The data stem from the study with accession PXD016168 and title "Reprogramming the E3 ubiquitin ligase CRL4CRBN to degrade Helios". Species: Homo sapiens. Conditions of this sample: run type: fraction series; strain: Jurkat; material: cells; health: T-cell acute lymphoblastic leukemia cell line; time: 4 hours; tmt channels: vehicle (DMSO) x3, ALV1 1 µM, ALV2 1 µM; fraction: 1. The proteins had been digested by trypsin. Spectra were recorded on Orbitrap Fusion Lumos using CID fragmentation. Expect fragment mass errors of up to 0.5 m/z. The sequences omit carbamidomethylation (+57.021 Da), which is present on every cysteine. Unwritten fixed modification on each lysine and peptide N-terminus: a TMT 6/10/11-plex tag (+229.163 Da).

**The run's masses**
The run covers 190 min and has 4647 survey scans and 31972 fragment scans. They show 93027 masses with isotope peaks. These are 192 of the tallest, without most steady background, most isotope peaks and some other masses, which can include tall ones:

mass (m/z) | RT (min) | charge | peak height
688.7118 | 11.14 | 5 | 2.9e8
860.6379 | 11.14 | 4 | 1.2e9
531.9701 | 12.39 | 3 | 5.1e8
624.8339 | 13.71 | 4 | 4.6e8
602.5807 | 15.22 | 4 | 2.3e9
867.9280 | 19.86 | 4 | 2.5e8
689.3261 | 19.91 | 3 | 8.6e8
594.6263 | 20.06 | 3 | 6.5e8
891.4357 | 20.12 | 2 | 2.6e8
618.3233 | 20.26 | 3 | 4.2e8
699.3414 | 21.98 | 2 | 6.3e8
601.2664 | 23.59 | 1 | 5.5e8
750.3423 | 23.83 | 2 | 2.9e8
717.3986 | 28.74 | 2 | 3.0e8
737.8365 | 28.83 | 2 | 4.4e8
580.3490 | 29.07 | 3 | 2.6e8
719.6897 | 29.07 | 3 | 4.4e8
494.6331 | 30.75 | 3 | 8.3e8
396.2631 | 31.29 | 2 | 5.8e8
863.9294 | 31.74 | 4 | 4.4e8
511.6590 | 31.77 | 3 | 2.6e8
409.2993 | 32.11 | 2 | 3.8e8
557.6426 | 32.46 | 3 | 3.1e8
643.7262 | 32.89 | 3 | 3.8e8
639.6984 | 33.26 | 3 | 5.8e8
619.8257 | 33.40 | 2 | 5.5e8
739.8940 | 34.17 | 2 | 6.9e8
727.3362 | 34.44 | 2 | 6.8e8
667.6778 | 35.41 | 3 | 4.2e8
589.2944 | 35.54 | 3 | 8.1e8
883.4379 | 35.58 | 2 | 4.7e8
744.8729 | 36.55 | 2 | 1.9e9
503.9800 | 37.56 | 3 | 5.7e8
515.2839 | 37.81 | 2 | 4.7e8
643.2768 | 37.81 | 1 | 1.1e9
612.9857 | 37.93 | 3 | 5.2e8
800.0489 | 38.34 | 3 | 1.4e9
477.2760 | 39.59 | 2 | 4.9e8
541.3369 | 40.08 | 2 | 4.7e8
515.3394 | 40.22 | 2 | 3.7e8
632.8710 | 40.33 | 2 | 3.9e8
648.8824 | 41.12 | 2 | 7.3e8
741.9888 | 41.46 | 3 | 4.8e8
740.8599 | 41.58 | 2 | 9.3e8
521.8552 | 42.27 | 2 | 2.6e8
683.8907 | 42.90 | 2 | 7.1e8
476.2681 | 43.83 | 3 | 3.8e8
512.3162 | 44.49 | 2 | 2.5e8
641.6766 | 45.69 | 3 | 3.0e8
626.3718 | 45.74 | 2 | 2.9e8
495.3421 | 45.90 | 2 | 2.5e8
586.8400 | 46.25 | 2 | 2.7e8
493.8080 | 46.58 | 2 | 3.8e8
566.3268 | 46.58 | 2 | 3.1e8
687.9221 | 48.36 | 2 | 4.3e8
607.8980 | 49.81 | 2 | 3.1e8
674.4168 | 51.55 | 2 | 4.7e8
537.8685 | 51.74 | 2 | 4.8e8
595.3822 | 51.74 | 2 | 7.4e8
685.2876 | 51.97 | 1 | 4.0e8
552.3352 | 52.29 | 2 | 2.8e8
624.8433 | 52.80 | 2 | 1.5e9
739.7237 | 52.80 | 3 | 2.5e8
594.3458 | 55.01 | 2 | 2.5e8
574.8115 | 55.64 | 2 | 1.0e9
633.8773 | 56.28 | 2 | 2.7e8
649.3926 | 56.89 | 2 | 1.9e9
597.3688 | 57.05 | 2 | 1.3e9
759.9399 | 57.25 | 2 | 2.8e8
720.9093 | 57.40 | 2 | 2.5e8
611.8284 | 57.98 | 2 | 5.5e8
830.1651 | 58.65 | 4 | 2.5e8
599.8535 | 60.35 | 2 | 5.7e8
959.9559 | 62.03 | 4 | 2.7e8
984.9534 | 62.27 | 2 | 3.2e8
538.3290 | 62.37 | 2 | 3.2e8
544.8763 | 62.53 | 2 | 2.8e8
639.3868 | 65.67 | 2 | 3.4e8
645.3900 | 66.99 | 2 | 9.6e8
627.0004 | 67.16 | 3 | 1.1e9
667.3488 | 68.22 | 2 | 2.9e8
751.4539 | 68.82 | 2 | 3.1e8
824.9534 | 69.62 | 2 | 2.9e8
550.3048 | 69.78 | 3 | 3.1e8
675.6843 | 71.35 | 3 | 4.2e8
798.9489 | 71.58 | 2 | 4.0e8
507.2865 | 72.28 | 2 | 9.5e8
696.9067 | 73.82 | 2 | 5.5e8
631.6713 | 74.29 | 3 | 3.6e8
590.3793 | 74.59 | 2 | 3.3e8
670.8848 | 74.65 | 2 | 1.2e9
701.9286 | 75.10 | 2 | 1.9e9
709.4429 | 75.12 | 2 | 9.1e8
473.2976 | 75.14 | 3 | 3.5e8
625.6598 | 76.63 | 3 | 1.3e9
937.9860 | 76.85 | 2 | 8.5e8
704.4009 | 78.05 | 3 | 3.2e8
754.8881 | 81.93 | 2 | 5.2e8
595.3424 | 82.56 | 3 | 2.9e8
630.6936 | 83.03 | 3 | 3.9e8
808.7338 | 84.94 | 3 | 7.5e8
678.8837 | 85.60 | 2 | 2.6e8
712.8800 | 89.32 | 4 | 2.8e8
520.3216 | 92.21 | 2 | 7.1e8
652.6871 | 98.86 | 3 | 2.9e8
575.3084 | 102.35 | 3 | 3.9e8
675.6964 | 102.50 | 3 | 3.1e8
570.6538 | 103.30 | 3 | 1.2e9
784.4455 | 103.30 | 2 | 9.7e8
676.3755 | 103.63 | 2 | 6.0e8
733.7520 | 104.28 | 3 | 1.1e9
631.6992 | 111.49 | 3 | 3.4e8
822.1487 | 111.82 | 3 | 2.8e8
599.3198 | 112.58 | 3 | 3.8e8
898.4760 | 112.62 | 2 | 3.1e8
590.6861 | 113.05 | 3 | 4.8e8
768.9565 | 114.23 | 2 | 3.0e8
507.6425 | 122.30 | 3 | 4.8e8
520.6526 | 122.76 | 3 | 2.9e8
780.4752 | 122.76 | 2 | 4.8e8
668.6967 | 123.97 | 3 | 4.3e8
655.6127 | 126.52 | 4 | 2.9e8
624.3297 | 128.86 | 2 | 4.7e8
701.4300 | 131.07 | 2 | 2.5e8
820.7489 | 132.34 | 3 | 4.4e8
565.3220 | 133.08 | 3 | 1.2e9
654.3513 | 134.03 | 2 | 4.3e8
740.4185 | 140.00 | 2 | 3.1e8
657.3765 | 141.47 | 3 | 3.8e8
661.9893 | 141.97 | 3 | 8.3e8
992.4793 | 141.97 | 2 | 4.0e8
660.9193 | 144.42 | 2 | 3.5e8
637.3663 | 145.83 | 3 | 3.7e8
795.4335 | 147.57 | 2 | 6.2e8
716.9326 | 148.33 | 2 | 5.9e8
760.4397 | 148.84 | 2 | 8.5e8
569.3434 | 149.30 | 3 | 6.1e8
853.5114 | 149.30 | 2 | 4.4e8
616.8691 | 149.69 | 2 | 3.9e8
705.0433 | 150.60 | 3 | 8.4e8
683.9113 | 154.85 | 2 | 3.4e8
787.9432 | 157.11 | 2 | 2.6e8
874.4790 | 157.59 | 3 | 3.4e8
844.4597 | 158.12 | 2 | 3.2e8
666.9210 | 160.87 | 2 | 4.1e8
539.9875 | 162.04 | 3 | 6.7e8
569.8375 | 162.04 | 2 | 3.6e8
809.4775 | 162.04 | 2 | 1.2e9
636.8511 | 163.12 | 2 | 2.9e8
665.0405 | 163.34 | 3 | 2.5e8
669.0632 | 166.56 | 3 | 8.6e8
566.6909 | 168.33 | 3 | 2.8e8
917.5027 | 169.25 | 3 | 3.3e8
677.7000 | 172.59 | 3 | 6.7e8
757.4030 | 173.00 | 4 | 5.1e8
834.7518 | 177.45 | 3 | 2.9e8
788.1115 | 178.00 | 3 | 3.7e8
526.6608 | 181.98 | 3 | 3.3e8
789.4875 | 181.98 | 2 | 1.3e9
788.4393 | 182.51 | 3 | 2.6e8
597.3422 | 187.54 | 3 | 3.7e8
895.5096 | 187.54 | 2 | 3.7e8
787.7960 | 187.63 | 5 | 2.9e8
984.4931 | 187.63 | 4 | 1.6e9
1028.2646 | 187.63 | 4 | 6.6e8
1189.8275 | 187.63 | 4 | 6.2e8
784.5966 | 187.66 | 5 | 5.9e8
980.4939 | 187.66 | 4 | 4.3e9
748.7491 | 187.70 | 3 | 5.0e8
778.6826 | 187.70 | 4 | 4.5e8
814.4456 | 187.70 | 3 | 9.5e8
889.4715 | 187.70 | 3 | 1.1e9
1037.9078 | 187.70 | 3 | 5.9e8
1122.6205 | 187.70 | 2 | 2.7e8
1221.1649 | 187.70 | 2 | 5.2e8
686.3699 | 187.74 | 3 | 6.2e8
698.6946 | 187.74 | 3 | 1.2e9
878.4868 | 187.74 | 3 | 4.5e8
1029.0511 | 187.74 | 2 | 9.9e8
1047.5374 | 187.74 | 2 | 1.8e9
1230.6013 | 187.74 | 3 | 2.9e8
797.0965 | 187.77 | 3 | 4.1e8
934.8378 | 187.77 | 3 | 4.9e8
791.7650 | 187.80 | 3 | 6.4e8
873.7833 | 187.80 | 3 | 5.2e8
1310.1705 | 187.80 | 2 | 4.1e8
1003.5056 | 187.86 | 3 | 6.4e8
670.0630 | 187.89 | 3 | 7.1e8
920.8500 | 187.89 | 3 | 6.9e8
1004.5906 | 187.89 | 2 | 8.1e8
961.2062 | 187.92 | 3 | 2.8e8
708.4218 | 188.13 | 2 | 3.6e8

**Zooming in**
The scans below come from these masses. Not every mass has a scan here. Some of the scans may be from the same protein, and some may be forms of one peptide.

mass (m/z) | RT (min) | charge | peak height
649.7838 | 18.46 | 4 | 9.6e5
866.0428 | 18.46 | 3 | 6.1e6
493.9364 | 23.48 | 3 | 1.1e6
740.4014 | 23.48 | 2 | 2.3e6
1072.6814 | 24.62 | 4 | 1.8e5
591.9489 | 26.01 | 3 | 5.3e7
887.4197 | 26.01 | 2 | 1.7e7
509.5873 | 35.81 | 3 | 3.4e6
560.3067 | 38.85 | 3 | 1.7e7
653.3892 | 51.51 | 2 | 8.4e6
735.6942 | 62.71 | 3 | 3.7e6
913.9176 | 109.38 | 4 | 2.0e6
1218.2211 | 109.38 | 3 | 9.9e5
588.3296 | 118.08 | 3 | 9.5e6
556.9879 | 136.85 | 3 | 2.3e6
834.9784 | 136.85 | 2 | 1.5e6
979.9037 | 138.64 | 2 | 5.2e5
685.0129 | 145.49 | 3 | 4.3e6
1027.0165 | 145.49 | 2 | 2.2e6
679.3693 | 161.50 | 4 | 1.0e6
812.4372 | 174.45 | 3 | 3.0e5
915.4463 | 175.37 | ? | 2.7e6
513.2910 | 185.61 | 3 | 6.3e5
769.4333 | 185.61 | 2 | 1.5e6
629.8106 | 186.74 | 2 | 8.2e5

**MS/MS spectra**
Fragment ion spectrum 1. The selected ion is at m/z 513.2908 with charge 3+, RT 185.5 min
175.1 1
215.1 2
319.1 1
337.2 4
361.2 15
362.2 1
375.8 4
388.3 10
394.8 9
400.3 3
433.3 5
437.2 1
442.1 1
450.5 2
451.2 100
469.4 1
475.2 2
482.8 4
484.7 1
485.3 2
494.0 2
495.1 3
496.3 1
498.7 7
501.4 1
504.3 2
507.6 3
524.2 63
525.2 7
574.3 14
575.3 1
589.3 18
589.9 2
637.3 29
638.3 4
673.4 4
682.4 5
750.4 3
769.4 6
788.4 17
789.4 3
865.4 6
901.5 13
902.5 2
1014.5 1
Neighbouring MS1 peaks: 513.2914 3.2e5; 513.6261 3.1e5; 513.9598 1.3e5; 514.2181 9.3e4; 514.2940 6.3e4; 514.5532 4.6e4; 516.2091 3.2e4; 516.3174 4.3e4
Possible sequences:
1) SSAVVDLLYWR (prob. 0.99)
Ion assignments:
175.1 1 y1
215.1 2 ?
319.1 1 ?
337.2 4 b5^2
361.2 15 y2
362.2 1 y2 iso1
375.8 4 y5^2
388.3 10 ?
394.8 9 b6^2
400.3 3 ?
433.3 5 y6^2
437.2 1 ?
442.1 1 ?
450.5 2 ?
451.2 100 b7^2
469.4 1 ?
475.2 2 ?
482.8 4 y7^2
484.7 1 ?
485.3 2 ?
494.0 2 ?
495.1 3 ?
496.3 1 ?
498.7 7 b8-18^2
501.4 1 ?
504.3 2 ?
507.6 3 ?
524.2 63 y3
525.2 7 y3 iso1
574.3 14 b4
575.3 1 b4 iso1
589.3 18 b9^2
589.9 2 ?
637.3 29 y4
638.3 4 y4 iso1
673.4 4 b5
682.4 5 b10^2
750.4 3 y5
769.4 6 ?
788.4 17 b6
789.4 3 b6 iso1
865.4 6 y6
901.5 13 b7
902.5 2 b7 iso1
1014.5 1 b8

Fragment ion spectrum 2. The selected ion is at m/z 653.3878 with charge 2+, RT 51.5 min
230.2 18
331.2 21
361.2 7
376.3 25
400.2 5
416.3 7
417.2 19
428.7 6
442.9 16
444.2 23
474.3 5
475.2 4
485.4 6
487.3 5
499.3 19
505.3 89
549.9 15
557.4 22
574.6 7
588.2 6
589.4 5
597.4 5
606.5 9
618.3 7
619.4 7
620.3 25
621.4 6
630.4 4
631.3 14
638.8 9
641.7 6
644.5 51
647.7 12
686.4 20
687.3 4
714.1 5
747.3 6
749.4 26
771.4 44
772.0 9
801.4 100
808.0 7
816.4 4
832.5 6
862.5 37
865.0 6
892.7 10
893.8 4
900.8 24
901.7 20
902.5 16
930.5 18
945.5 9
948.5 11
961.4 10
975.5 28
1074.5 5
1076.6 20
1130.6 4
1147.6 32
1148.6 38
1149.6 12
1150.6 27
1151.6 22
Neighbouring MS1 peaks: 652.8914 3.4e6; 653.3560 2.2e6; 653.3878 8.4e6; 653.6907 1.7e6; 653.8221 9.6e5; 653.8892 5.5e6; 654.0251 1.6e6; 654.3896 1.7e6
Possible sequences:
1) TILEDEK (prob. 0.99)
Ion assignments:
230.2 18 ?
331.2 21 b1
361.2 7 ?
376.3 25 y1
400.2 5 ?
416.3 7 a2
417.2 19 ?
428.7 6 ?
442.9 16 ?
444.2 23 b2
474.3 5 ?
475.2 4 ?
485.4 6 ?
487.3 5 y2-18
499.3 19 ?
505.3 89 y2
549.9 15 ?
557.4 22 b3
574.6 7 ?
588.2 6 ?
589.4 5 ?
597.4 5 ?
606.5 9 ?
618.3 7 ?
619.4 7 ?
620.3 25 y3
621.4 6 y3 iso1
630.4 4 ?
631.3 14 ?
638.8 9 ?
641.7 6 ?
644.5 51 p-18^2
647.7 12 ?
686.4 20 b4
687.3 4 b4 iso1
714.1 5 ?
747.3 6 ?
749.4 26 y4
771.4 44 ?
772.0 9 ?
801.4 100 b5
808.0 7 ?
816.4 4 ?
832.5 6 ?
862.5 37 y5
865.0 6 ?
892.7 10 ?
893.8 4 ?
900.8 24 ?
901.7 20 ?
902.5 16 ?
930.5 18 b6
945.5 9 ?
948.5 11 ?
961.4 10 ?
975.5 28 y6
1074.5 5 ?
1076.6 20 ?
1130.6 4 ?
1147.6 32 ?
1148.6 38 ?
1149.6 12 ?
1150.6 27 ?
1151.6 22 ?

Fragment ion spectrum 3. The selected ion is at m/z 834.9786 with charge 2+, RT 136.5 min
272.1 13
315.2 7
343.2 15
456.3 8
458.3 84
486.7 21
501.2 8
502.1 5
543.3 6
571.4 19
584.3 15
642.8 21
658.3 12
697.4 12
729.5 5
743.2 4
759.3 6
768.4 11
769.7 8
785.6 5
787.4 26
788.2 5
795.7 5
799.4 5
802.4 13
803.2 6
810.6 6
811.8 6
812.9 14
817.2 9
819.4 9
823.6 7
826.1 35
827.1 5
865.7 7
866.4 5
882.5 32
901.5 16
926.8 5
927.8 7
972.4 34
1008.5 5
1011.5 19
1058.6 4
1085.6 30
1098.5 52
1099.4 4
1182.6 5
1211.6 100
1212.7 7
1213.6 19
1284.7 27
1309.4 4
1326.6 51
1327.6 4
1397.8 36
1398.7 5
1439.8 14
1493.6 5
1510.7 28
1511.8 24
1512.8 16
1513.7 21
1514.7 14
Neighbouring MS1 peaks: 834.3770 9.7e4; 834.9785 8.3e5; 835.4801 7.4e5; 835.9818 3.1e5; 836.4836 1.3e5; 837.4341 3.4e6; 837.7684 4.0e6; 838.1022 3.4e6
Possible sequences:
1) LDLSENAIQAIPR (prob. 0.99)
Ion assignments:
272.1 13 y2
315.2 7 a1
343.2 15 b1
456.3 8 y4
458.3 84 b2
486.7 21 ?
501.2 8 ?
502.1 5 ?
543.3 6 a3
571.4 19 b3
584.3 15 y5
642.8 21 ?
658.3 12 b4
697.4 12 y6
729.5 5 ?
743.2 4 ?
759.3 6 a5
768.4 11 y7
769.7 8 ?
785.6 5 ?
787.4 26 b5
788.2 5 ?
795.7 5 ?
799.4 5 ?
802.4 13 ?
803.2 6 ?
810.6 6 ?
811.8 6 ?
812.9 14 ?
817.2 9 ?
819.4 9 ?
823.6 7 ?
826.1 35 p-18^2
827.1 5 ?
865.7 7 ?
866.4 5 ?
882.5 32 y8
901.5 16 b6
926.8 5 ?
927.8 7 ?
972.4 34 b7
1008.5 5 ?
1011.5 19 y9
1058.6 4 ?
1085.6 30 b8
1098.5 52 y10
1099.4 4 y10 iso1
1182.6 5 ?
1211.6 100 y11
1212.7 7 y11 iso1
1213.6 19 b9
1284.7 27 b10
1309.4 4 ?
1326.6 51 y12
1327.6 4 y12 iso1
1397.8 36 b11
1398.7 5 b11 iso1
1439.8 14 ?
1493.6 5 ?
1510.7 28 ?
1511.8 24 ?
1512.8 16 ?
1513.7 21 ?
1514.7 14 ?

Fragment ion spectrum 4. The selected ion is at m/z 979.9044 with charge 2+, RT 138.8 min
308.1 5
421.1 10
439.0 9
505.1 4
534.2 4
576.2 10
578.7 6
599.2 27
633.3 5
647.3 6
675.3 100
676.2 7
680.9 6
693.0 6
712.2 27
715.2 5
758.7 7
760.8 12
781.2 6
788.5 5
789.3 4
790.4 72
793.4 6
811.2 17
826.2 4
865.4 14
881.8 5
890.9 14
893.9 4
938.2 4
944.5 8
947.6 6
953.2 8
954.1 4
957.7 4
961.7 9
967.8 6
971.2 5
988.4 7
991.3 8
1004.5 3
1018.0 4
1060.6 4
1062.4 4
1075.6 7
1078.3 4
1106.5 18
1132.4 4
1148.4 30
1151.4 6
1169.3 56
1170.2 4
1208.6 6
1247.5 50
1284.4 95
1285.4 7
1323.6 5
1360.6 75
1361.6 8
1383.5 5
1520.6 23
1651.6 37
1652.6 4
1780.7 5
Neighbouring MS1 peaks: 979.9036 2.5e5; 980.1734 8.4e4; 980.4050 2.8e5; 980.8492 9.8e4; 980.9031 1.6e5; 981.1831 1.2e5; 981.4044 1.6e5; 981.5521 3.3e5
Possible sequences:
1) DCAVDPTCVLCMEC (prob. 0.99)
Ion assignments:
308.1 5 y2
421.1 10 y3-18
439.0 9 y3
505.1 4 b2
534.2 4 ?
576.2 10 b3
578.7 6 ?
599.2 27 y4
633.3 5 ?
647.3 6 a4
675.3 100 b4
676.2 7 b4 iso1
680.9 6 ?
693.0 6 ?
712.2 27 y5
715.2 5 ?
758.7 7 ?
760.8 12 ?
781.2 6 ?
788.5 5 ?
789.3 4 ?
790.4 72 b5
793.4 6 y6-18
811.2 17 y6
826.2 4 ?
865.4 14 ?
881.8 5 ?
890.9 14 ?
893.9 4 ?
938.2 4 ?
944.5 8 ?
947.6 6 ?
953.2 8 ?
954.1 4 ?
957.7 4 ?
961.7 9 ?
967.8 6 ?
971.2 5 ?
988.4 7 b7
991.3 8 ?
1004.5 3 ?
1018.0 4 ?
1060.6 4 ?
1062.4 4 ?
1075.6 7 ?
1078.3 4 ?
1106.5 18 ?
1132.4 4 ?
1148.4 30 b8
1151.4 6 y9-18
1169.3 56 y9
1170.2 4 y9 iso1
1208.6 6 ?
1247.5 50 b9
1284.4 95 y10
1285.4 7 y10 iso1
1323.6 5 ?
1360.6 75 b10
1361.6 8 b10 iso1
1383.5 5 y11
1520.6 23 b11
1651.6 37 b12
1652.6 4 b12 iso1
1780.7 5 b13

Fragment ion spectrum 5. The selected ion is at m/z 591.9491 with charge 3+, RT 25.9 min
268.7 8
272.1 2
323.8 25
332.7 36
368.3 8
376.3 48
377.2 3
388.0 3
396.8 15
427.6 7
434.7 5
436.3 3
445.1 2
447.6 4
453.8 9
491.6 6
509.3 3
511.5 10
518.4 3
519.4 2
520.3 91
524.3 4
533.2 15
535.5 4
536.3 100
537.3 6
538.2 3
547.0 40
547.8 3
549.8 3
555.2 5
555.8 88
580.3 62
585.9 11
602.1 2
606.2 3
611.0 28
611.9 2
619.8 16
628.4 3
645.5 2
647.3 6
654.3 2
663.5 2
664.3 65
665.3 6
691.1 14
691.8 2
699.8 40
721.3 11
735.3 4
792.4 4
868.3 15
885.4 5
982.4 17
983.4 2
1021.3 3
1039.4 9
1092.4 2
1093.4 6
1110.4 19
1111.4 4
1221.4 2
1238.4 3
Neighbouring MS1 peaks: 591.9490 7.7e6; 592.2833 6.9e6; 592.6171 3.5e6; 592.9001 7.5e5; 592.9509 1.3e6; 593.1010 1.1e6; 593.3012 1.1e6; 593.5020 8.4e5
Possible sequences:
1) CTDDFNGAQCK (prob. 0.99)
Ion assignments:
268.7 8 y2^2
272.1 2 ?
323.8 25 ?
332.7 36 y3^2
368.3 8 y4^2
376.3 48 y1
377.2 3 y1 iso1
388.0 3 ?
396.8 15 y5^2
427.6 7 ?
434.7 5 b5^2
436.3 3 ?
445.1 2 ?
447.6 4 ?
453.8 9 y6^2
491.6 6 ?
509.3 3 ?
511.5 10 b7-18^2
518.4 3 ?
519.4 2 ?
520.3 91 b7^2
524.3 4 ?
533.2 15 ?
535.5 4 ?
536.3 100 y2
537.3 6 y2 iso1
538.2 3 ?
547.0 40 b8-18^2
547.8 3 ?
549.8 3 ?
555.2 5 ?
555.8 88 b8^2
580.3 62 ?
585.9 11 p-18^3
602.1 2 ?
606.2 3 b3
611.0 28 b9-18^2
611.9 2 ?
619.8 16 b9^2
628.4 3 ?
645.5 2 ?
647.3 6 y3-17
654.3 2 ?
663.5 2 ?
664.3 65 y3
665.3 6 y3 iso1
691.1 14 ?
691.8 2 ?
699.8 40 b10^2
721.3 11 b4
735.3 4 y4
792.4 4 y5
868.3 15 b5
885.4 5 ?
982.4 17 b6
983.4 2 b6 iso1
1021.3 3 ?
1039.4 9 b7
1092.4 2 b8-18
1093.4 6 b8-17
1110.4 19 b8
1111.4 4 b8 iso1
1221.4 2 b9-17
1238.4 3 b9

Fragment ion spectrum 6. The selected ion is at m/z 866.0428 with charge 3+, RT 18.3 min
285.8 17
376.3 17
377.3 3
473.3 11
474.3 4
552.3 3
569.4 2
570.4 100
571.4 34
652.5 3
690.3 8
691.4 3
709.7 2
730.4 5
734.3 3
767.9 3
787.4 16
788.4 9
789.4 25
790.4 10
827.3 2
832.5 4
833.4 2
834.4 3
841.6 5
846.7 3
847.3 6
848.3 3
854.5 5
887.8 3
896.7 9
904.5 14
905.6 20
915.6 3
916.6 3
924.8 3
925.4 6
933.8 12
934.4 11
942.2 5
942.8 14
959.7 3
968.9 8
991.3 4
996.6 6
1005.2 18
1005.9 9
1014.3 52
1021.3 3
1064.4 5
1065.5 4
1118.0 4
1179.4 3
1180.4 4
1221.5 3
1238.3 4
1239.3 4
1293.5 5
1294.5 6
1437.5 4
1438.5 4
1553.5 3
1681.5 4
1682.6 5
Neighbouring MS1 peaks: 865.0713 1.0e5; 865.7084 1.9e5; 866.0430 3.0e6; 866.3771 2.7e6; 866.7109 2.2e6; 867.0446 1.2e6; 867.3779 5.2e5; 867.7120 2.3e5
Possible sequences:
1) CDGQVDCDNGSDEQGCPPK (prob. 0.99)
Ion assignments:
285.8 17 y3^2
376.3 17 y1
377.3 3 y1 iso1
473.3 11 y2
474.3 4 y2 iso1
552.3 3 y3-18
569.4 2 ?
570.4 100 y3
571.4 34 y3 iso1
652.5 3 y10^2
690.3 8 b4
691.4 3 b4 iso1
709.7 2 ?
730.4 5 y4
734.3 3 ?
767.9 3 b12-18^2
787.4 16 y5
788.4 9 y5 iso1
789.4 25 b5
790.4 10 b5 iso1
827.3 2 ?
832.5 4 ?
833.4 2 ?
834.4 3 ?
841.6 5 ?
846.7 3 ?
847.3 6 y13^2
848.3 3 ?
854.5 5 ?
887.8 3 ?
896.7 9 b14-18^2
904.5 14 y14^2 or b6
905.6 20 b14^2
915.6 3 y6
916.6 3 ?
924.8 3 ?
925.4 6 ?
933.8 12 b15^2
934.4 11 ?
942.2 5 ?
942.8 14 ?
959.7 3 ?
968.9 8 ?
991.3 4 ?
996.6 6 ?
1005.2 18 ?
1005.9 9 ?
1014.3 52 b16^2
1021.3 3 ?
1064.4 5 b7
1065.5 4 b7 iso1
1118.0 4 ?
1179.4 3 b8
1180.4 4 ?
1221.5 3 ?
1238.3 4 ?
1239.3 4 ?
1293.5 5 b9
1294.5 6 ?
1437.5 4 b11
1438.5 4 ?
1553.5 3 ?
1681.5 4 b13
1682.6 5 b13 iso1

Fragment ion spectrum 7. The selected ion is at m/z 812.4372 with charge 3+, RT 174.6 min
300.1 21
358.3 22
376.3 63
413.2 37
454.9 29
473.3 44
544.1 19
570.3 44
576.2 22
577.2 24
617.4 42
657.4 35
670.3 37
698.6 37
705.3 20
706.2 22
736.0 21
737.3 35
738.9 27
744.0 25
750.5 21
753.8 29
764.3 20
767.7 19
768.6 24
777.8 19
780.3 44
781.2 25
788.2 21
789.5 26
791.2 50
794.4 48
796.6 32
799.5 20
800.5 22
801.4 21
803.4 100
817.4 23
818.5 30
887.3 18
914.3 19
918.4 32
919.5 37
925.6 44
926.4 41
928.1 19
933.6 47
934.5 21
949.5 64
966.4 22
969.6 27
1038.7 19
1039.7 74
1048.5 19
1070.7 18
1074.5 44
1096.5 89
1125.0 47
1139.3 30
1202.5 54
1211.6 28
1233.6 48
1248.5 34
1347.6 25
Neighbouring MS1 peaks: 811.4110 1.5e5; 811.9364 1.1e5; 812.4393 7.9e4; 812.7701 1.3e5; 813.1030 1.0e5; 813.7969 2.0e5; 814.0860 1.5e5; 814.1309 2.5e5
Possible sequences:
1) QPDSPTALYHFNASLYLLR (prob. 0.99)
Ion assignments:
300.1 21 ?
358.3 22 b1
376.3 63 ?
413.2 37 ?
454.9 29 ?
473.3 44 ?
544.1 19 ?
570.3 44 b3
576.2 22 ?
577.2 24 ?
617.4 42 y10^2
657.4 35 b4
670.3 37 b10^2
698.6 37 ?
705.3 20 ?
706.2 22 ?
736.0 21 ?
737.3 35 ?
738.9 27 ?
744.0 25 b11^2
750.5 21 ?
753.8 29 ?
764.3 20 y6
767.7 19 ?
768.6 24 ?
777.8 19 ?
780.3 44 ?
781.2 25 ?
788.2 21 ?
789.5 26 ?
791.2 50 y13^2
794.4 48 ?
796.6 32 ?
799.5 20 ?
800.5 22 ?
801.4 21 ?
803.4 100 ?
817.4 23 y7-18
818.5 30 y7-17
887.3 18 ?
914.3 19 ?
918.4 32 ?
919.5 37 ?
925.6 44 ?
926.4 41 ?
928.1 19 ?
933.6 47 y16^2
934.5 21 ?
949.5 64 y8
966.4 22 ?
969.6 27 ?
1038.7 19 ?
1039.7 74 y18^2
1048.5 19 ?
1070.7 18 ?
1074.5 44 b17^2
1096.5 89 y9
1125.0 47 ?
1139.3 30 ?
1202.5 54 b9
1211.6 28 ?
1233.6 48 y10
1248.5 34 ?
1347.6 25 ?

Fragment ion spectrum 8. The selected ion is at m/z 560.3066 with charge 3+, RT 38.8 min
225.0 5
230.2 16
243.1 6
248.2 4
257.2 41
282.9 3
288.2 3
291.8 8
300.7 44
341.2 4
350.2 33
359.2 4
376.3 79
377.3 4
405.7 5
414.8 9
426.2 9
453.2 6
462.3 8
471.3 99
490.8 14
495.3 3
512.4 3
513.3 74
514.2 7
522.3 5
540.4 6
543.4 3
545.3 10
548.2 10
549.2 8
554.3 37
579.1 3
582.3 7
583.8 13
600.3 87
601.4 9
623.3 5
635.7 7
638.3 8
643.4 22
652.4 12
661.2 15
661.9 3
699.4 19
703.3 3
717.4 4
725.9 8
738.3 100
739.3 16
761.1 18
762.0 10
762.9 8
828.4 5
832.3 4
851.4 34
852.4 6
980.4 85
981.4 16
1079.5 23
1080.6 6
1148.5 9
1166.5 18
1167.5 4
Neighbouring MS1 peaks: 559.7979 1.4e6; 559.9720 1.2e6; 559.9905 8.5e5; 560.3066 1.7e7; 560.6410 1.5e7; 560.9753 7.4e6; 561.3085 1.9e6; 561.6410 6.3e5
Possible sequences:
1) EYTDLEVSHK (prob. 0.99)
Ion assignments:
225.0 5 ?
230.2 16 ?
243.1 6 ?
248.2 4 ?
257.2 41 y2^2
282.9 3 ?
288.2 3 ?
291.8 8 ?
300.7 44 y3^2
341.2 4 ?
350.2 33 y4^2
359.2 4 b1
376.3 79 y1
377.3 4 y1 iso1
405.7 5 y5-18^2
414.8 9 y5^2
426.2 9 b5^2
453.2 6 ?
462.3 8 y6-18^2
471.3 99 y6^2
490.8 14 b6^2
495.3 3 y2-18
512.4 3 ?
513.3 74 y2
514.2 7 y2 iso1
522.3 5 b2
540.4 6 b7^2
543.4 3 ?
545.3 10 ?
548.2 10 ?
549.2 8 ?
554.3 37 p-18^3
579.1 3 ?
582.3 7 y3-18
583.8 13 b8^2
600.3 87 y3
601.4 9 y3 iso1
623.3 5 b3
635.7 7 ?
638.3 8 ?
643.4 22 b9-18^2
652.4 12 ?
661.2 15 y9^2
661.9 3 ?
699.4 19 y4
703.3 3 ?
717.4 4 ?
725.9 8 ?
738.3 100 b4
739.3 16 b4 iso1
761.1 18 ?
762.0 10 ?
762.9 8 ?
828.4 5 y5
832.3 4 ?
851.4 34 b5
852.4 6 b5 iso1
980.4 85 b6
981.4 16 b6 iso1
1079.5 23 b7
1080.6 6 b7 iso1
1148.5 9 b8-18
1166.5 18 b8
1167.5 4 b8 iso1

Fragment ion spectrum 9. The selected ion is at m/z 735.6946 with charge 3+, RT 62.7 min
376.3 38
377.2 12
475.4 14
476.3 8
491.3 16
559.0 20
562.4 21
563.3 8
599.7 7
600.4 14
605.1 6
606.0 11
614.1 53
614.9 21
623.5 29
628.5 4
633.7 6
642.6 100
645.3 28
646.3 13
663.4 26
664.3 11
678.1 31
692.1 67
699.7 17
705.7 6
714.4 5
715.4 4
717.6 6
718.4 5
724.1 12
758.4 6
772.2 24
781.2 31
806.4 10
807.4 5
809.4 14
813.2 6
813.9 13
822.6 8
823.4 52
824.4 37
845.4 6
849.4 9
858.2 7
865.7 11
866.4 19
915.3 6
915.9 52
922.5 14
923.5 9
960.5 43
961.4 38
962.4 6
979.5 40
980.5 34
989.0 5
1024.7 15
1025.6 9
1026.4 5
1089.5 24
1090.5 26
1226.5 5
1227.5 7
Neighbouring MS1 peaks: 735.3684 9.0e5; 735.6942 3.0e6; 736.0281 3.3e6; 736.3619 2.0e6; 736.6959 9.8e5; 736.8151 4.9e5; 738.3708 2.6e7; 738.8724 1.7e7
Possible sequences:
1) NWDSLDEHGVCTADK (prob. 0.99)
Ion assignments:
376.3 38 y1
377.2 12 y1 iso1
475.4 14 ?
476.3 8 ?
491.3 16 y2
559.0 20 y8^2
562.4 21 y3
563.3 8 y3 iso1
599.7 7 ?
600.4 14 ?
605.1 6 ?
606.0 11 ?
614.1 53 b8^2
614.9 21 ?
623.5 29 y9^2
628.5 4 ?
633.7 6 ?
642.6 100 b9^2
645.3 28 b3
646.3 13 ?
663.4 26 y4
664.3 11 y4 iso1
678.1 31 ?
692.1 67 b10^2
699.7 17 ?
705.7 6 ?
714.4 5 ?
715.4 4 ?
717.6 6 ?
718.4 5 ?
724.1 12 ?
758.4 6 ?
772.2 24 ?
781.2 31 y12^2
806.4 10 y5-17
807.4 5 y5-17 iso1
809.4 14 ?
813.2 6 ?
813.9 13 ?
822.6 8 b12^2
823.4 52 y5
824.4 37 ?
845.4 6 b5
849.4 9 ?
858.2 7 ?
865.7 11 ?
866.4 19 ?
915.3 6 b14^2
915.9 52 ?
922.5 14 y6
923.5 9 y6 iso1
960.5 43 b6
961.4 38 ?
962.4 6 ?
979.5 40 y7
980.5 34 ?
989.0 5 ?
1024.7 15 ?
1025.6 9 ?
1026.4 5 ?
1089.5 24 b7
1090.5 26 ?
1226.5 5 b8
1227.5 7 ?

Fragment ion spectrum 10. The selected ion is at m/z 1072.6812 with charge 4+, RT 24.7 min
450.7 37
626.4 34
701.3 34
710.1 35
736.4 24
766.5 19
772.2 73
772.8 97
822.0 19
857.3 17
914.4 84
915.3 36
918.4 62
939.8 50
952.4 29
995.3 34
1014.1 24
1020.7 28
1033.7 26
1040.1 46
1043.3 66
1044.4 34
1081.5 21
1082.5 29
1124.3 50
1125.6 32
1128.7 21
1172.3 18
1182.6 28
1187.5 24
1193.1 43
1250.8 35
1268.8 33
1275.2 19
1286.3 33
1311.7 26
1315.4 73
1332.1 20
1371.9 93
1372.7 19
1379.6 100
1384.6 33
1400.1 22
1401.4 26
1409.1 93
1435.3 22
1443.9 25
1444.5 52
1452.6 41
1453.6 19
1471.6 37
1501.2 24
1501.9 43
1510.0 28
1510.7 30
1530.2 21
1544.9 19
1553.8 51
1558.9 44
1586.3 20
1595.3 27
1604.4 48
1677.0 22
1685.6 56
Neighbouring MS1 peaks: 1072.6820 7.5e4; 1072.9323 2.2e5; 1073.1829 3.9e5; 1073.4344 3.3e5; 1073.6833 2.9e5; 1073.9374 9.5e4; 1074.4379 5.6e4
Possible sequences:
1) TSPGTSSAYTSDSPGSYHNEEDEEEDGGEEGM[+15.9949]DEQYR (prob. 0.99)
Ion assignments:
450.7 37 ?
626.4 34 ?
701.3 34 y12^2
710.1 35 y5
736.4 24 b13^2
766.5 19 ?
772.2 73 ?
772.8 97 ?
822.0 19 ?
857.3 17 y6
914.4 84 y7
915.3 36 y7 iso1
918.4 62 b8
939.8 50 y24^3
952.4 29 y16^2
995.3 34 ?
1014.1 24 ?
1020.7 28 ?
1033.7 26 ?
1040.1 46 ?
1043.3 66 y8
1044.4 34 y8 iso1
1081.5 21 b9 or y18^2
1082.5 29 ?
1124.3 50 y29^3
1125.6 32 ?
1128.7 21 b20^2
1172.3 18 y9
1182.6 28 b10
1187.5 24 ?
1193.1 43 b21^2
1250.8 35 b22^2
1268.8 33 ?
1275.2 19 ?
1286.3 33 y11
1311.7 26 ?
1315.4 73 b23^2
1332.1 20 y22^2
1371.9 93 ?
1372.7 19 ?
1379.6 100 b24^2
1384.6 33 b12
1400.1 22 y24-18^2
1401.4 26 y12
1409.1 93 y24^2
1435.3 22 b25-18^2
1443.9 25 ?
1444.5 52 b25^2
1452.6 41 y25^2
1453.6 19 ?
1471.6 37 b13
1501.2 24 ?
1501.9 43 b26^2
1510.0 28 y26^2
1510.7 30 ?
1530.2 21 b27^2
1544.9 19 ?
1553.8 51 y27^2
1558.9 44 b28^2
1586.3 20 ?
1595.3 27 y28-18^2
1604.4 48 y28^2
1677.0 22 ?
1685.6 56 y29^2

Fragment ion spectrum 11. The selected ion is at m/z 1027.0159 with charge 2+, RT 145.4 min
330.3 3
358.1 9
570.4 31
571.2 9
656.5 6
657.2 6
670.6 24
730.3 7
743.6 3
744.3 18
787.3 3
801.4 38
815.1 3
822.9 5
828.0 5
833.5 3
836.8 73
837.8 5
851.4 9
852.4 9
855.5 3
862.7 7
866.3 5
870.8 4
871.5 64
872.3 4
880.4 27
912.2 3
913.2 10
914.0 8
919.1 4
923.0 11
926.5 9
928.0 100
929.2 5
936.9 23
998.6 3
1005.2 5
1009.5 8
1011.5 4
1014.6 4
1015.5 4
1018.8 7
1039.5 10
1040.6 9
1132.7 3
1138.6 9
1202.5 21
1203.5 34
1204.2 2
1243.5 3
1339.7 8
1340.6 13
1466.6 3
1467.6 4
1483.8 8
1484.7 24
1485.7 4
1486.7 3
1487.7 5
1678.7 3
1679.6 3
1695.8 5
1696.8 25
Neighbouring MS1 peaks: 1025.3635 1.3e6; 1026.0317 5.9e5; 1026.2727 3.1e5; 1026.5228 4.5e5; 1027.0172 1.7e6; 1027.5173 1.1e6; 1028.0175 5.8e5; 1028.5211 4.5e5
Against scan 7, the neutral mass is about 382.27 Da lighter. Recurring here: that scan's b1, b3, b4, b9, b10^2 and b11^2. Shifted by that mass: scan 7's y10 to 851.4 (y7 here).
Possible sequences:
1) QPDSPTALYHFNASLY (prob. 0.99)
Ion assignments:
330.3 3 a1
358.1 9 b1
570.4 31 b3
571.2 9 b3 iso1
656.5 6 ?
657.2 6 b4
670.6 24 b10^2
730.3 7 ?
743.6 3 ?
744.3 18 b11^2
787.3 3 ?
801.4 38 b12^2
815.1 3 ?
822.9 5 ?
828.0 5 ?
833.5 3 y7-18
836.8 73 b13^2
837.8 5 ?
851.4 9 y7
852.4 9 ?
855.5 3 b6
862.7 7 ?
866.3 5 ?
870.8 4 ?
871.5 64 ?
872.3 4 ?
880.4 27 ?
912.2 3 ?
913.2 10 ?
914.0 8 ?
919.1 4 ?
923.0 11 ?
926.5 9 b7
928.0 100 ?
929.2 5 ?
936.9 23 ?
998.6 3 ?
1005.2 5 ?
1009.5 8 ?
1011.5 4 a8
1014.6 4 y8
1015.5 4 ?
1018.8 7 ?
1039.5 10 b8
1040.6 9 b8 iso1
1132.7 3 ?
1138.6 9 ?
1202.5 21 b9
1203.5 34 ?
1204.2 2 ?
1243.5 3 ?
1339.7 8 b10
1340.6 13 ?
1466.6 3 y13-17
1467.6 4 ?
1483.8 8 y13
1484.7 24 ?
1485.7 4 ?
1486.7 3 ?
1487.7 5 ?
1678.7 3 y15-17
1679.6 3 y15-17 iso1
1695.8 5 y15
1696.8 25 ?

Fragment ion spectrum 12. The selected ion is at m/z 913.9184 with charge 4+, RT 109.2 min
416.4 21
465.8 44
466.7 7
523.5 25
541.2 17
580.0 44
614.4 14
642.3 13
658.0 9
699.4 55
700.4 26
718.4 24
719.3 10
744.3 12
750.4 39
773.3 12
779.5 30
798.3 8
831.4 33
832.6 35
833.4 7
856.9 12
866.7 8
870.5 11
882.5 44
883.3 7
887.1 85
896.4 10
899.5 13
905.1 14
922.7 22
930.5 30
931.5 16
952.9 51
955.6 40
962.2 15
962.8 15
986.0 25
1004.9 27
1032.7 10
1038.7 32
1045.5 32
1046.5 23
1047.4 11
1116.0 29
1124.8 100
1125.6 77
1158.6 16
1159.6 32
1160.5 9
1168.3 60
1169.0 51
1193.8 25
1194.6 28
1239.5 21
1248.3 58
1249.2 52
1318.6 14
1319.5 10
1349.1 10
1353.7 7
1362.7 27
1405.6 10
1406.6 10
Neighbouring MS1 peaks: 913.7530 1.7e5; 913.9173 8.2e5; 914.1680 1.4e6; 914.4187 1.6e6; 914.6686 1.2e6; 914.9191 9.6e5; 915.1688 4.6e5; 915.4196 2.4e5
Possible sequences:
1) ACEQLVDLCSPDLNPCQHEAQCVGTPDGPR (prob. 0.90)
Ion assignments:
416.4 21 ?
465.8 44 ?
466.7 7 ?
523.5 25 ?
541.2 17 y5
580.0 44 ?
614.4 14 ?
642.3 13 y6
658.0 9 ?
699.4 55 y7
700.4 26 y7 iso1
718.4 24 b4
719.3 10 b4 iso1
744.3 12 ?
750.4 39 y20^3
773.3 12 ?
779.5 30 ?
798.3 8 y8
831.4 33 b5
832.6 35 y22^3
833.4 7 ?
856.9 12 ?
866.7 8 ?
870.5 11 ?
882.5 44 ?
883.3 7 ?
887.1 85 ?
896.4 10 ?
899.5 13 ?
905.1 14 y16^2
922.7 22 ?
930.5 30 b6
931.5 16 b6 iso1
952.9 51 ?
955.6 40 ?
962.2 15 y17^2
962.8 15 ?
986.0 25 ?
1004.9 27 ?
1032.7 10 ?
1038.7 32 ?
1045.5 32 b7
1046.5 23 b7 iso1
1047.4 11 ?
1116.0 29 ?
1124.8 100 y20^2
1125.6 77 ?
1158.6 16 b8
1159.6 32 ?
1160.5 9 ?
1168.3 60 y21^2
1169.0 51 ?
1193.8 25 ?
1194.6 28 ?
1239.5 21 ?
1248.3 58 y22^2 or b19^2
1249.2 52 ?
1318.6 14 b9
1319.5 10 b9 iso1
1349.1 10 ?
1353.7 7 ?
1362.7 27 ?
1405.6 10 b10
1406.6 10 b10 iso1

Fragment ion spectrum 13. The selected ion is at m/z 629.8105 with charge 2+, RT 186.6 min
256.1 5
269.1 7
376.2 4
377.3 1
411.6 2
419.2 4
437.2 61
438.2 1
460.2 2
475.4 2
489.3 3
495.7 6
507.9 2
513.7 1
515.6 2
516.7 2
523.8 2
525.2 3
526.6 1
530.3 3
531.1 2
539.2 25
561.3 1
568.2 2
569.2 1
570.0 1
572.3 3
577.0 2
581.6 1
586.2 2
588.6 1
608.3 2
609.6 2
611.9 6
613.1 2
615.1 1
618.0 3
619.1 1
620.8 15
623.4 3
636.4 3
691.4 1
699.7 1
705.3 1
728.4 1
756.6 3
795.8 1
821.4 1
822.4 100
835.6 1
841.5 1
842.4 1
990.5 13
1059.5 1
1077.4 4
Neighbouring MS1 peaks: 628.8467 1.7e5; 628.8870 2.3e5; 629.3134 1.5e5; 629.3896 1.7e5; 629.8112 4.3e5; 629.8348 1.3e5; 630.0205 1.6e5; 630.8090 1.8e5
Possible sequences:
1) MQFWPASY (prob. 0.99)
Ion assignments:
256.1 5 ?
269.1 7 y2
376.2 4 ?
377.3 1 ?
411.6 2 ?
419.2 4 y4-18
437.2 61 y4
438.2 1 y4 iso1
460.2 2 ?
475.4 2 ?
489.3 3 b2
495.7 6 ?
507.9 2 ?
513.7 1 ?
515.6 2 ?
516.7 2 ?
523.8 2 ?
525.2 3 ?
526.6 1 ?
530.3 3 ?
531.1 2 ?
539.2 25 ?
561.3 1 ?
568.2 2 ?
569.2 1 ?
570.0 1 ?
572.3 3 ?
577.0 2 ?
581.6 1 ?
586.2 2 ?
588.6 1 ?
608.3 2 a3
609.6 2 ?
611.9 6 ?
613.1 2 ?
615.1 1 ?
618.0 3 ?
619.1 1 ?
620.8 15 p-18^2
623.4 3 y5
636.4 3 b3
691.4 1 ?
699.7 1 ?
705.3 1 ?
728.4 1 ?
756.6 3 ?
795.8 1 ?
821.4 1 ?
822.4 100 b4
835.6 1 ?
841.5 1 ?
842.4 1 ?
990.5 13 b6
1059.5 1 ?
1077.4 4 b7

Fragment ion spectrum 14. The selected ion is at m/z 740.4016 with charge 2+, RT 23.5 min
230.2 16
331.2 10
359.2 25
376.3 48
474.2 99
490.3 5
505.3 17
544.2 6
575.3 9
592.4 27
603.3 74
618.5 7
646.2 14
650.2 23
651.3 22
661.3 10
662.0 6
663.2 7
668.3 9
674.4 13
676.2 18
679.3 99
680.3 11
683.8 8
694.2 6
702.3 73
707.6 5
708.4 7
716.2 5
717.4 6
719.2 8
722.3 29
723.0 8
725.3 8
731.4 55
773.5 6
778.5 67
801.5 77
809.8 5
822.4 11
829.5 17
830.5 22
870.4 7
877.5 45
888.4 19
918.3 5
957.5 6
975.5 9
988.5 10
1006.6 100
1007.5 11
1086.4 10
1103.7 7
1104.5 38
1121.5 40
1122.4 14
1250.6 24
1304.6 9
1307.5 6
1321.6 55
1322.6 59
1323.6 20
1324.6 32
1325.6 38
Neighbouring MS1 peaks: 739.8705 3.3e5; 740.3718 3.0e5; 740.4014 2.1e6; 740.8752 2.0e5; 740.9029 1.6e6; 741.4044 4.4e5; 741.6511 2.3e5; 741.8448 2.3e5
Possible sequences:
1) EDEVVSSEK (prob. 0.99)
Ion assignments:
230.2 16 ?
331.2 10 a1
359.2 25 b1
376.3 48 y1
474.2 99 b2
490.3 5 ?
505.3 17 y2
544.2 6 ?
575.3 9 a3
592.4 27 y3
603.3 74 b3
618.5 7 ?
646.2 14 ?
650.2 23 ?
651.3 22 ?
661.3 10 y4-18
662.0 6 ?
663.2 7 ?
668.3 9 ?
674.4 13 a4
676.2 18 ?
679.3 99 y4
680.3 11 y4 iso1
683.8 8 ?
694.2 6 ?
702.3 73 b4
707.6 5 ?
708.4 7 ?
716.2 5 ?
717.4 6 ?
719.2 8 ?
722.3 29 ?
723.0 8 ?
725.3 8 ?
731.4 55 p-18^2
773.5 6 a5
778.5 67 y5
801.5 77 b5
809.8 5 ?
822.4 11 ?
829.5 17 ?
830.5 22 ?
870.4 7 b6-18
877.5 45 y6
888.4 19 b6
918.3 5 ?
957.5 6 b7-18
975.5 9 b7
988.5 10 y7-18
1006.6 100 y7
1007.5 11 y7 iso1
1086.4 10 b8-18
1103.7 7 y8-18
1104.5 38 b8
1121.5 40 y8
1122.4 14 y8 iso1
1250.6 24 ?
1304.6 9 ?
1307.5 6 ?
1321.6 55 ?
1322.6 59 ?
1323.6 20 ?
1324.6 32 ?
1325.6 38 ?

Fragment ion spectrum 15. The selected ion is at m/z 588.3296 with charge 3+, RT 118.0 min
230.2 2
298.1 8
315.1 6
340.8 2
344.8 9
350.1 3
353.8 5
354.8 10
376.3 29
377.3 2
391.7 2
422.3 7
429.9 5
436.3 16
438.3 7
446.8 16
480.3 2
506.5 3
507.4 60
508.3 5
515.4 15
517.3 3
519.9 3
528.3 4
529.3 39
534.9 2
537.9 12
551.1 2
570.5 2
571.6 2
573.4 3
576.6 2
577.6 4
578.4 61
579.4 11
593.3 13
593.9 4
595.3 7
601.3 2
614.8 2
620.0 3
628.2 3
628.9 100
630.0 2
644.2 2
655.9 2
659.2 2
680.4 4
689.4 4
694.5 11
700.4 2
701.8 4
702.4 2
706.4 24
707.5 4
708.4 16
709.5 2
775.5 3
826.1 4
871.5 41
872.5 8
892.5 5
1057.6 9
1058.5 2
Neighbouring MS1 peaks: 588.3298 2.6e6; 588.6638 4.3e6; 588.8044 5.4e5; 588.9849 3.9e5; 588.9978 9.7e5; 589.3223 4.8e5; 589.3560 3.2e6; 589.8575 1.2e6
Possible sequences:
1) LHDLYWQAMK (prob. 0.99)
Ion assignments:
230.2 2 ?
298.1 8 b3^2
315.1 6 ?
340.8 2 ?
344.8 9 ?
350.1 3 ?
353.8 5 y4^2
354.8 10 b4^2
376.3 29 y1
377.3 2 y1 iso1
391.7 2 ?
422.3 7 ?
429.9 5 ?
436.3 16 b5^2
438.3 7 ?
446.8 16 y5^2
480.3 2 ?
506.5 3 ?
507.4 60 y2
508.3 5 y2 iso1
515.4 15 ?
517.3 3 ?
519.9 3 ?
528.3 4 y6^2
529.3 39 b6^2
534.9 2 ?
537.9 12 ?
551.1 2 ?
570.5 2 ?
571.6 2 ?
573.4 3 ?
576.6 2 ?
577.6 4 ?
578.4 61 y3
579.4 11 y3 iso1
593.3 13 b7^2
593.9 4 ?
595.3 7 b3
601.3 2 ?
614.8 2 ?
620.0 3 ?
628.2 3 ?
628.9 100 b8^2
630.0 2 ?
644.2 2 ?
655.9 2 ?
659.2 2 ?
680.4 4 a4
689.4 4 y4-17
694.5 11 b9^2
700.4 2 ?
701.8 4 ?
702.4 2 ?
706.4 24 y4
707.5 4 y4 iso1
708.4 16 b4
709.5 2 b4 iso1
775.5 3 ?
826.1 4 ?
871.5 41 b5
872.5 8 b5 iso1
892.5 5 y5
1057.6 9 b6
1058.5 2 b6 iso1

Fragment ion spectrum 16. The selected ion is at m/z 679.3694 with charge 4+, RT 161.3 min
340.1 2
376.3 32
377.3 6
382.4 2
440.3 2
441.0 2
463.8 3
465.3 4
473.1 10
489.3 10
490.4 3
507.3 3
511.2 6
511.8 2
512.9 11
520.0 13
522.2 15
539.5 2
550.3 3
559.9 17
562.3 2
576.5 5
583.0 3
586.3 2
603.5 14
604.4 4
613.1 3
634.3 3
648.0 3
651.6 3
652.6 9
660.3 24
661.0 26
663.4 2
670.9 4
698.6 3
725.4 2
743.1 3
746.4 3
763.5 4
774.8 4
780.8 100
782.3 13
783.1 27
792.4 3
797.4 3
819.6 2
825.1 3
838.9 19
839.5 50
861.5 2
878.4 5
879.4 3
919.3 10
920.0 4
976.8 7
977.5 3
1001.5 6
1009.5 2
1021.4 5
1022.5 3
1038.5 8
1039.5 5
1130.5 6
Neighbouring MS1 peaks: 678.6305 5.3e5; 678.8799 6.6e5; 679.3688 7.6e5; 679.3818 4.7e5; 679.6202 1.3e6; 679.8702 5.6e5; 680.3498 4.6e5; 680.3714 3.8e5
Possible sequences:
1) AIQTLHLAQNPFICDCNLK (prob. 0.99)
Ion assignments:
340.1 2 ?
376.3 32 y1
377.3 6 y1 iso1
382.4 2 ?
440.3 2 ?
441.0 2 ?
463.8 3 ?
465.3 4 ?
473.1 10 ?
489.3 10 y2
490.4 3 y2 iso1
507.3 3 ?
511.2 6 ?
511.8 2 ?
512.9 11 ?
520.0 13 y6^2
522.2 15 ?
539.5 2 ?
550.3 3 ?
559.9 17 ?
562.3 2 ?
576.5 5 ?
583.0 3 ?
586.3 2 ?
603.5 14 y3 or b9^2
604.4 4 ?
613.1 3 ?
634.3 3 ?
648.0 3 ?
651.6 3 ?
652.6 9 ?
660.3 24 b10^2
661.0 26 ?
663.4 2 ?
670.9 4 ?
698.6 3 ?
725.4 2 ?
743.1 3 ?
746.4 3 ?
763.5 4 y4
774.8 4 ?
780.8 100 ?
782.3 13 b12^2
783.1 27 ?
792.4 3 ?
797.4 3 ?
819.6 2 y11^2
825.1 3 ?
838.9 19 b13^2
839.5 50 ?
861.5 2 y5-17
878.4 5 y5
879.4 3 y5 iso1
919.3 10 b14^2
920.0 4 ?
976.8 7 ?
977.5 3 ?
1001.5 6 ?
1009.5 2 ?
1021.4 5 ?
1022.5 3 ?
1038.5 8 y6
1039.5 5 y6 iso1
1130.5 6 ?

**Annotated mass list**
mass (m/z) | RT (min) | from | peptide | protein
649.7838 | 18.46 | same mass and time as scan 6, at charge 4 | CDGQVDCDNGSDEQGCPPK | LDLR
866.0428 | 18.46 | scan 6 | CDGQVDCDNGSDEQGCPPK | LDLR
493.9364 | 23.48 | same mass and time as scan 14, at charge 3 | EDEVVSSEK | RTN4
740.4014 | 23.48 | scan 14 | EDEVVSSEK | RTN4
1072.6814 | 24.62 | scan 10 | TSPGTSSAYTSDSPGSYHNEEDEEEDGGEEGM[+15.9949]DEQYR | NACC1
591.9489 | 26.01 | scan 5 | CTDDFNGAQCK | PSMC3
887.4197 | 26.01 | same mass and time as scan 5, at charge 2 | CTDDFNGAQCK | PSMC3
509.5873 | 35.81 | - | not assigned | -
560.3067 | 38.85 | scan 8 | EYTDLEVSHK | RTN4
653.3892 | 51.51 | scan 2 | TILEDEK | LDLR
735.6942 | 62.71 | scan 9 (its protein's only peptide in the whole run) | NWDSLDEHGVCTADK | TRMU (rests on one peptide)
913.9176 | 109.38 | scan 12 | ACEQLVDLCSPDLNPCQHEAQCVGTPDGPR | SLIT1
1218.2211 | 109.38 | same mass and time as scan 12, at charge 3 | ACEQLVDLCSPDLNPCQHEAQCVGTPDGPR | SLIT1
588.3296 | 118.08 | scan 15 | LHDLYWQAMK | MYBBP1A
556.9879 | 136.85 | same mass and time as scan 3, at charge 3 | LDLSENAIQAIPR | SLIT1
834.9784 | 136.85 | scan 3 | LDLSENAIQAIPR | SLIT1
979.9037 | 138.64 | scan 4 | DCAVDPTCVLCMEC | UBR2
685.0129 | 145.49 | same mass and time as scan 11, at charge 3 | QPDSPTALYHFNASLY | MYBBP1A
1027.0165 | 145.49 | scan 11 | QPDSPTALYHFNASLY | MYBBP1A
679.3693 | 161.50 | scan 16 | AIQTLHLAQNPFICDCNLK | SLIT1
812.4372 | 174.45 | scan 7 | QPDSPTALYHFNASLYLLR | MYBBP1A
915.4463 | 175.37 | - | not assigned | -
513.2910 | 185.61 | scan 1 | SSAVVDLLYWR | a variant or close relative of RTN4
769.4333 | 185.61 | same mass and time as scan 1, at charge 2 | SSAVVDLLYWR | a variant or close relative of RTN4
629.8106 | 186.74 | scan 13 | MQFWPASY | MYBBP1A

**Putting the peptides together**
- Scans 1, 8 and 14: 3 peptides of Reticulon-4 (RTN4, Q9NQC3) or of its close relatives.
- Scans 2 and 6: 2 peptides of Low-density lipoprotein receptor (LDLR, P01130). These scans cover residues 89-107 and 597-603 of its 860 residues.
- Scans 3, 12 and 16: 3 peptides of Slit homolog 1 protein (SLIT1, O75093). These scans cover residues 138-150, 430-448 and 1039-1068 of its 1534 residues.
- Scans 7, 11, 13 and 15: 4 peptides of Myb-binding protein 1A (MYBBP1A, Q9BQG0). These scans cover residues 296-303, 914-932 and 1131-1140 of its 1328 residues.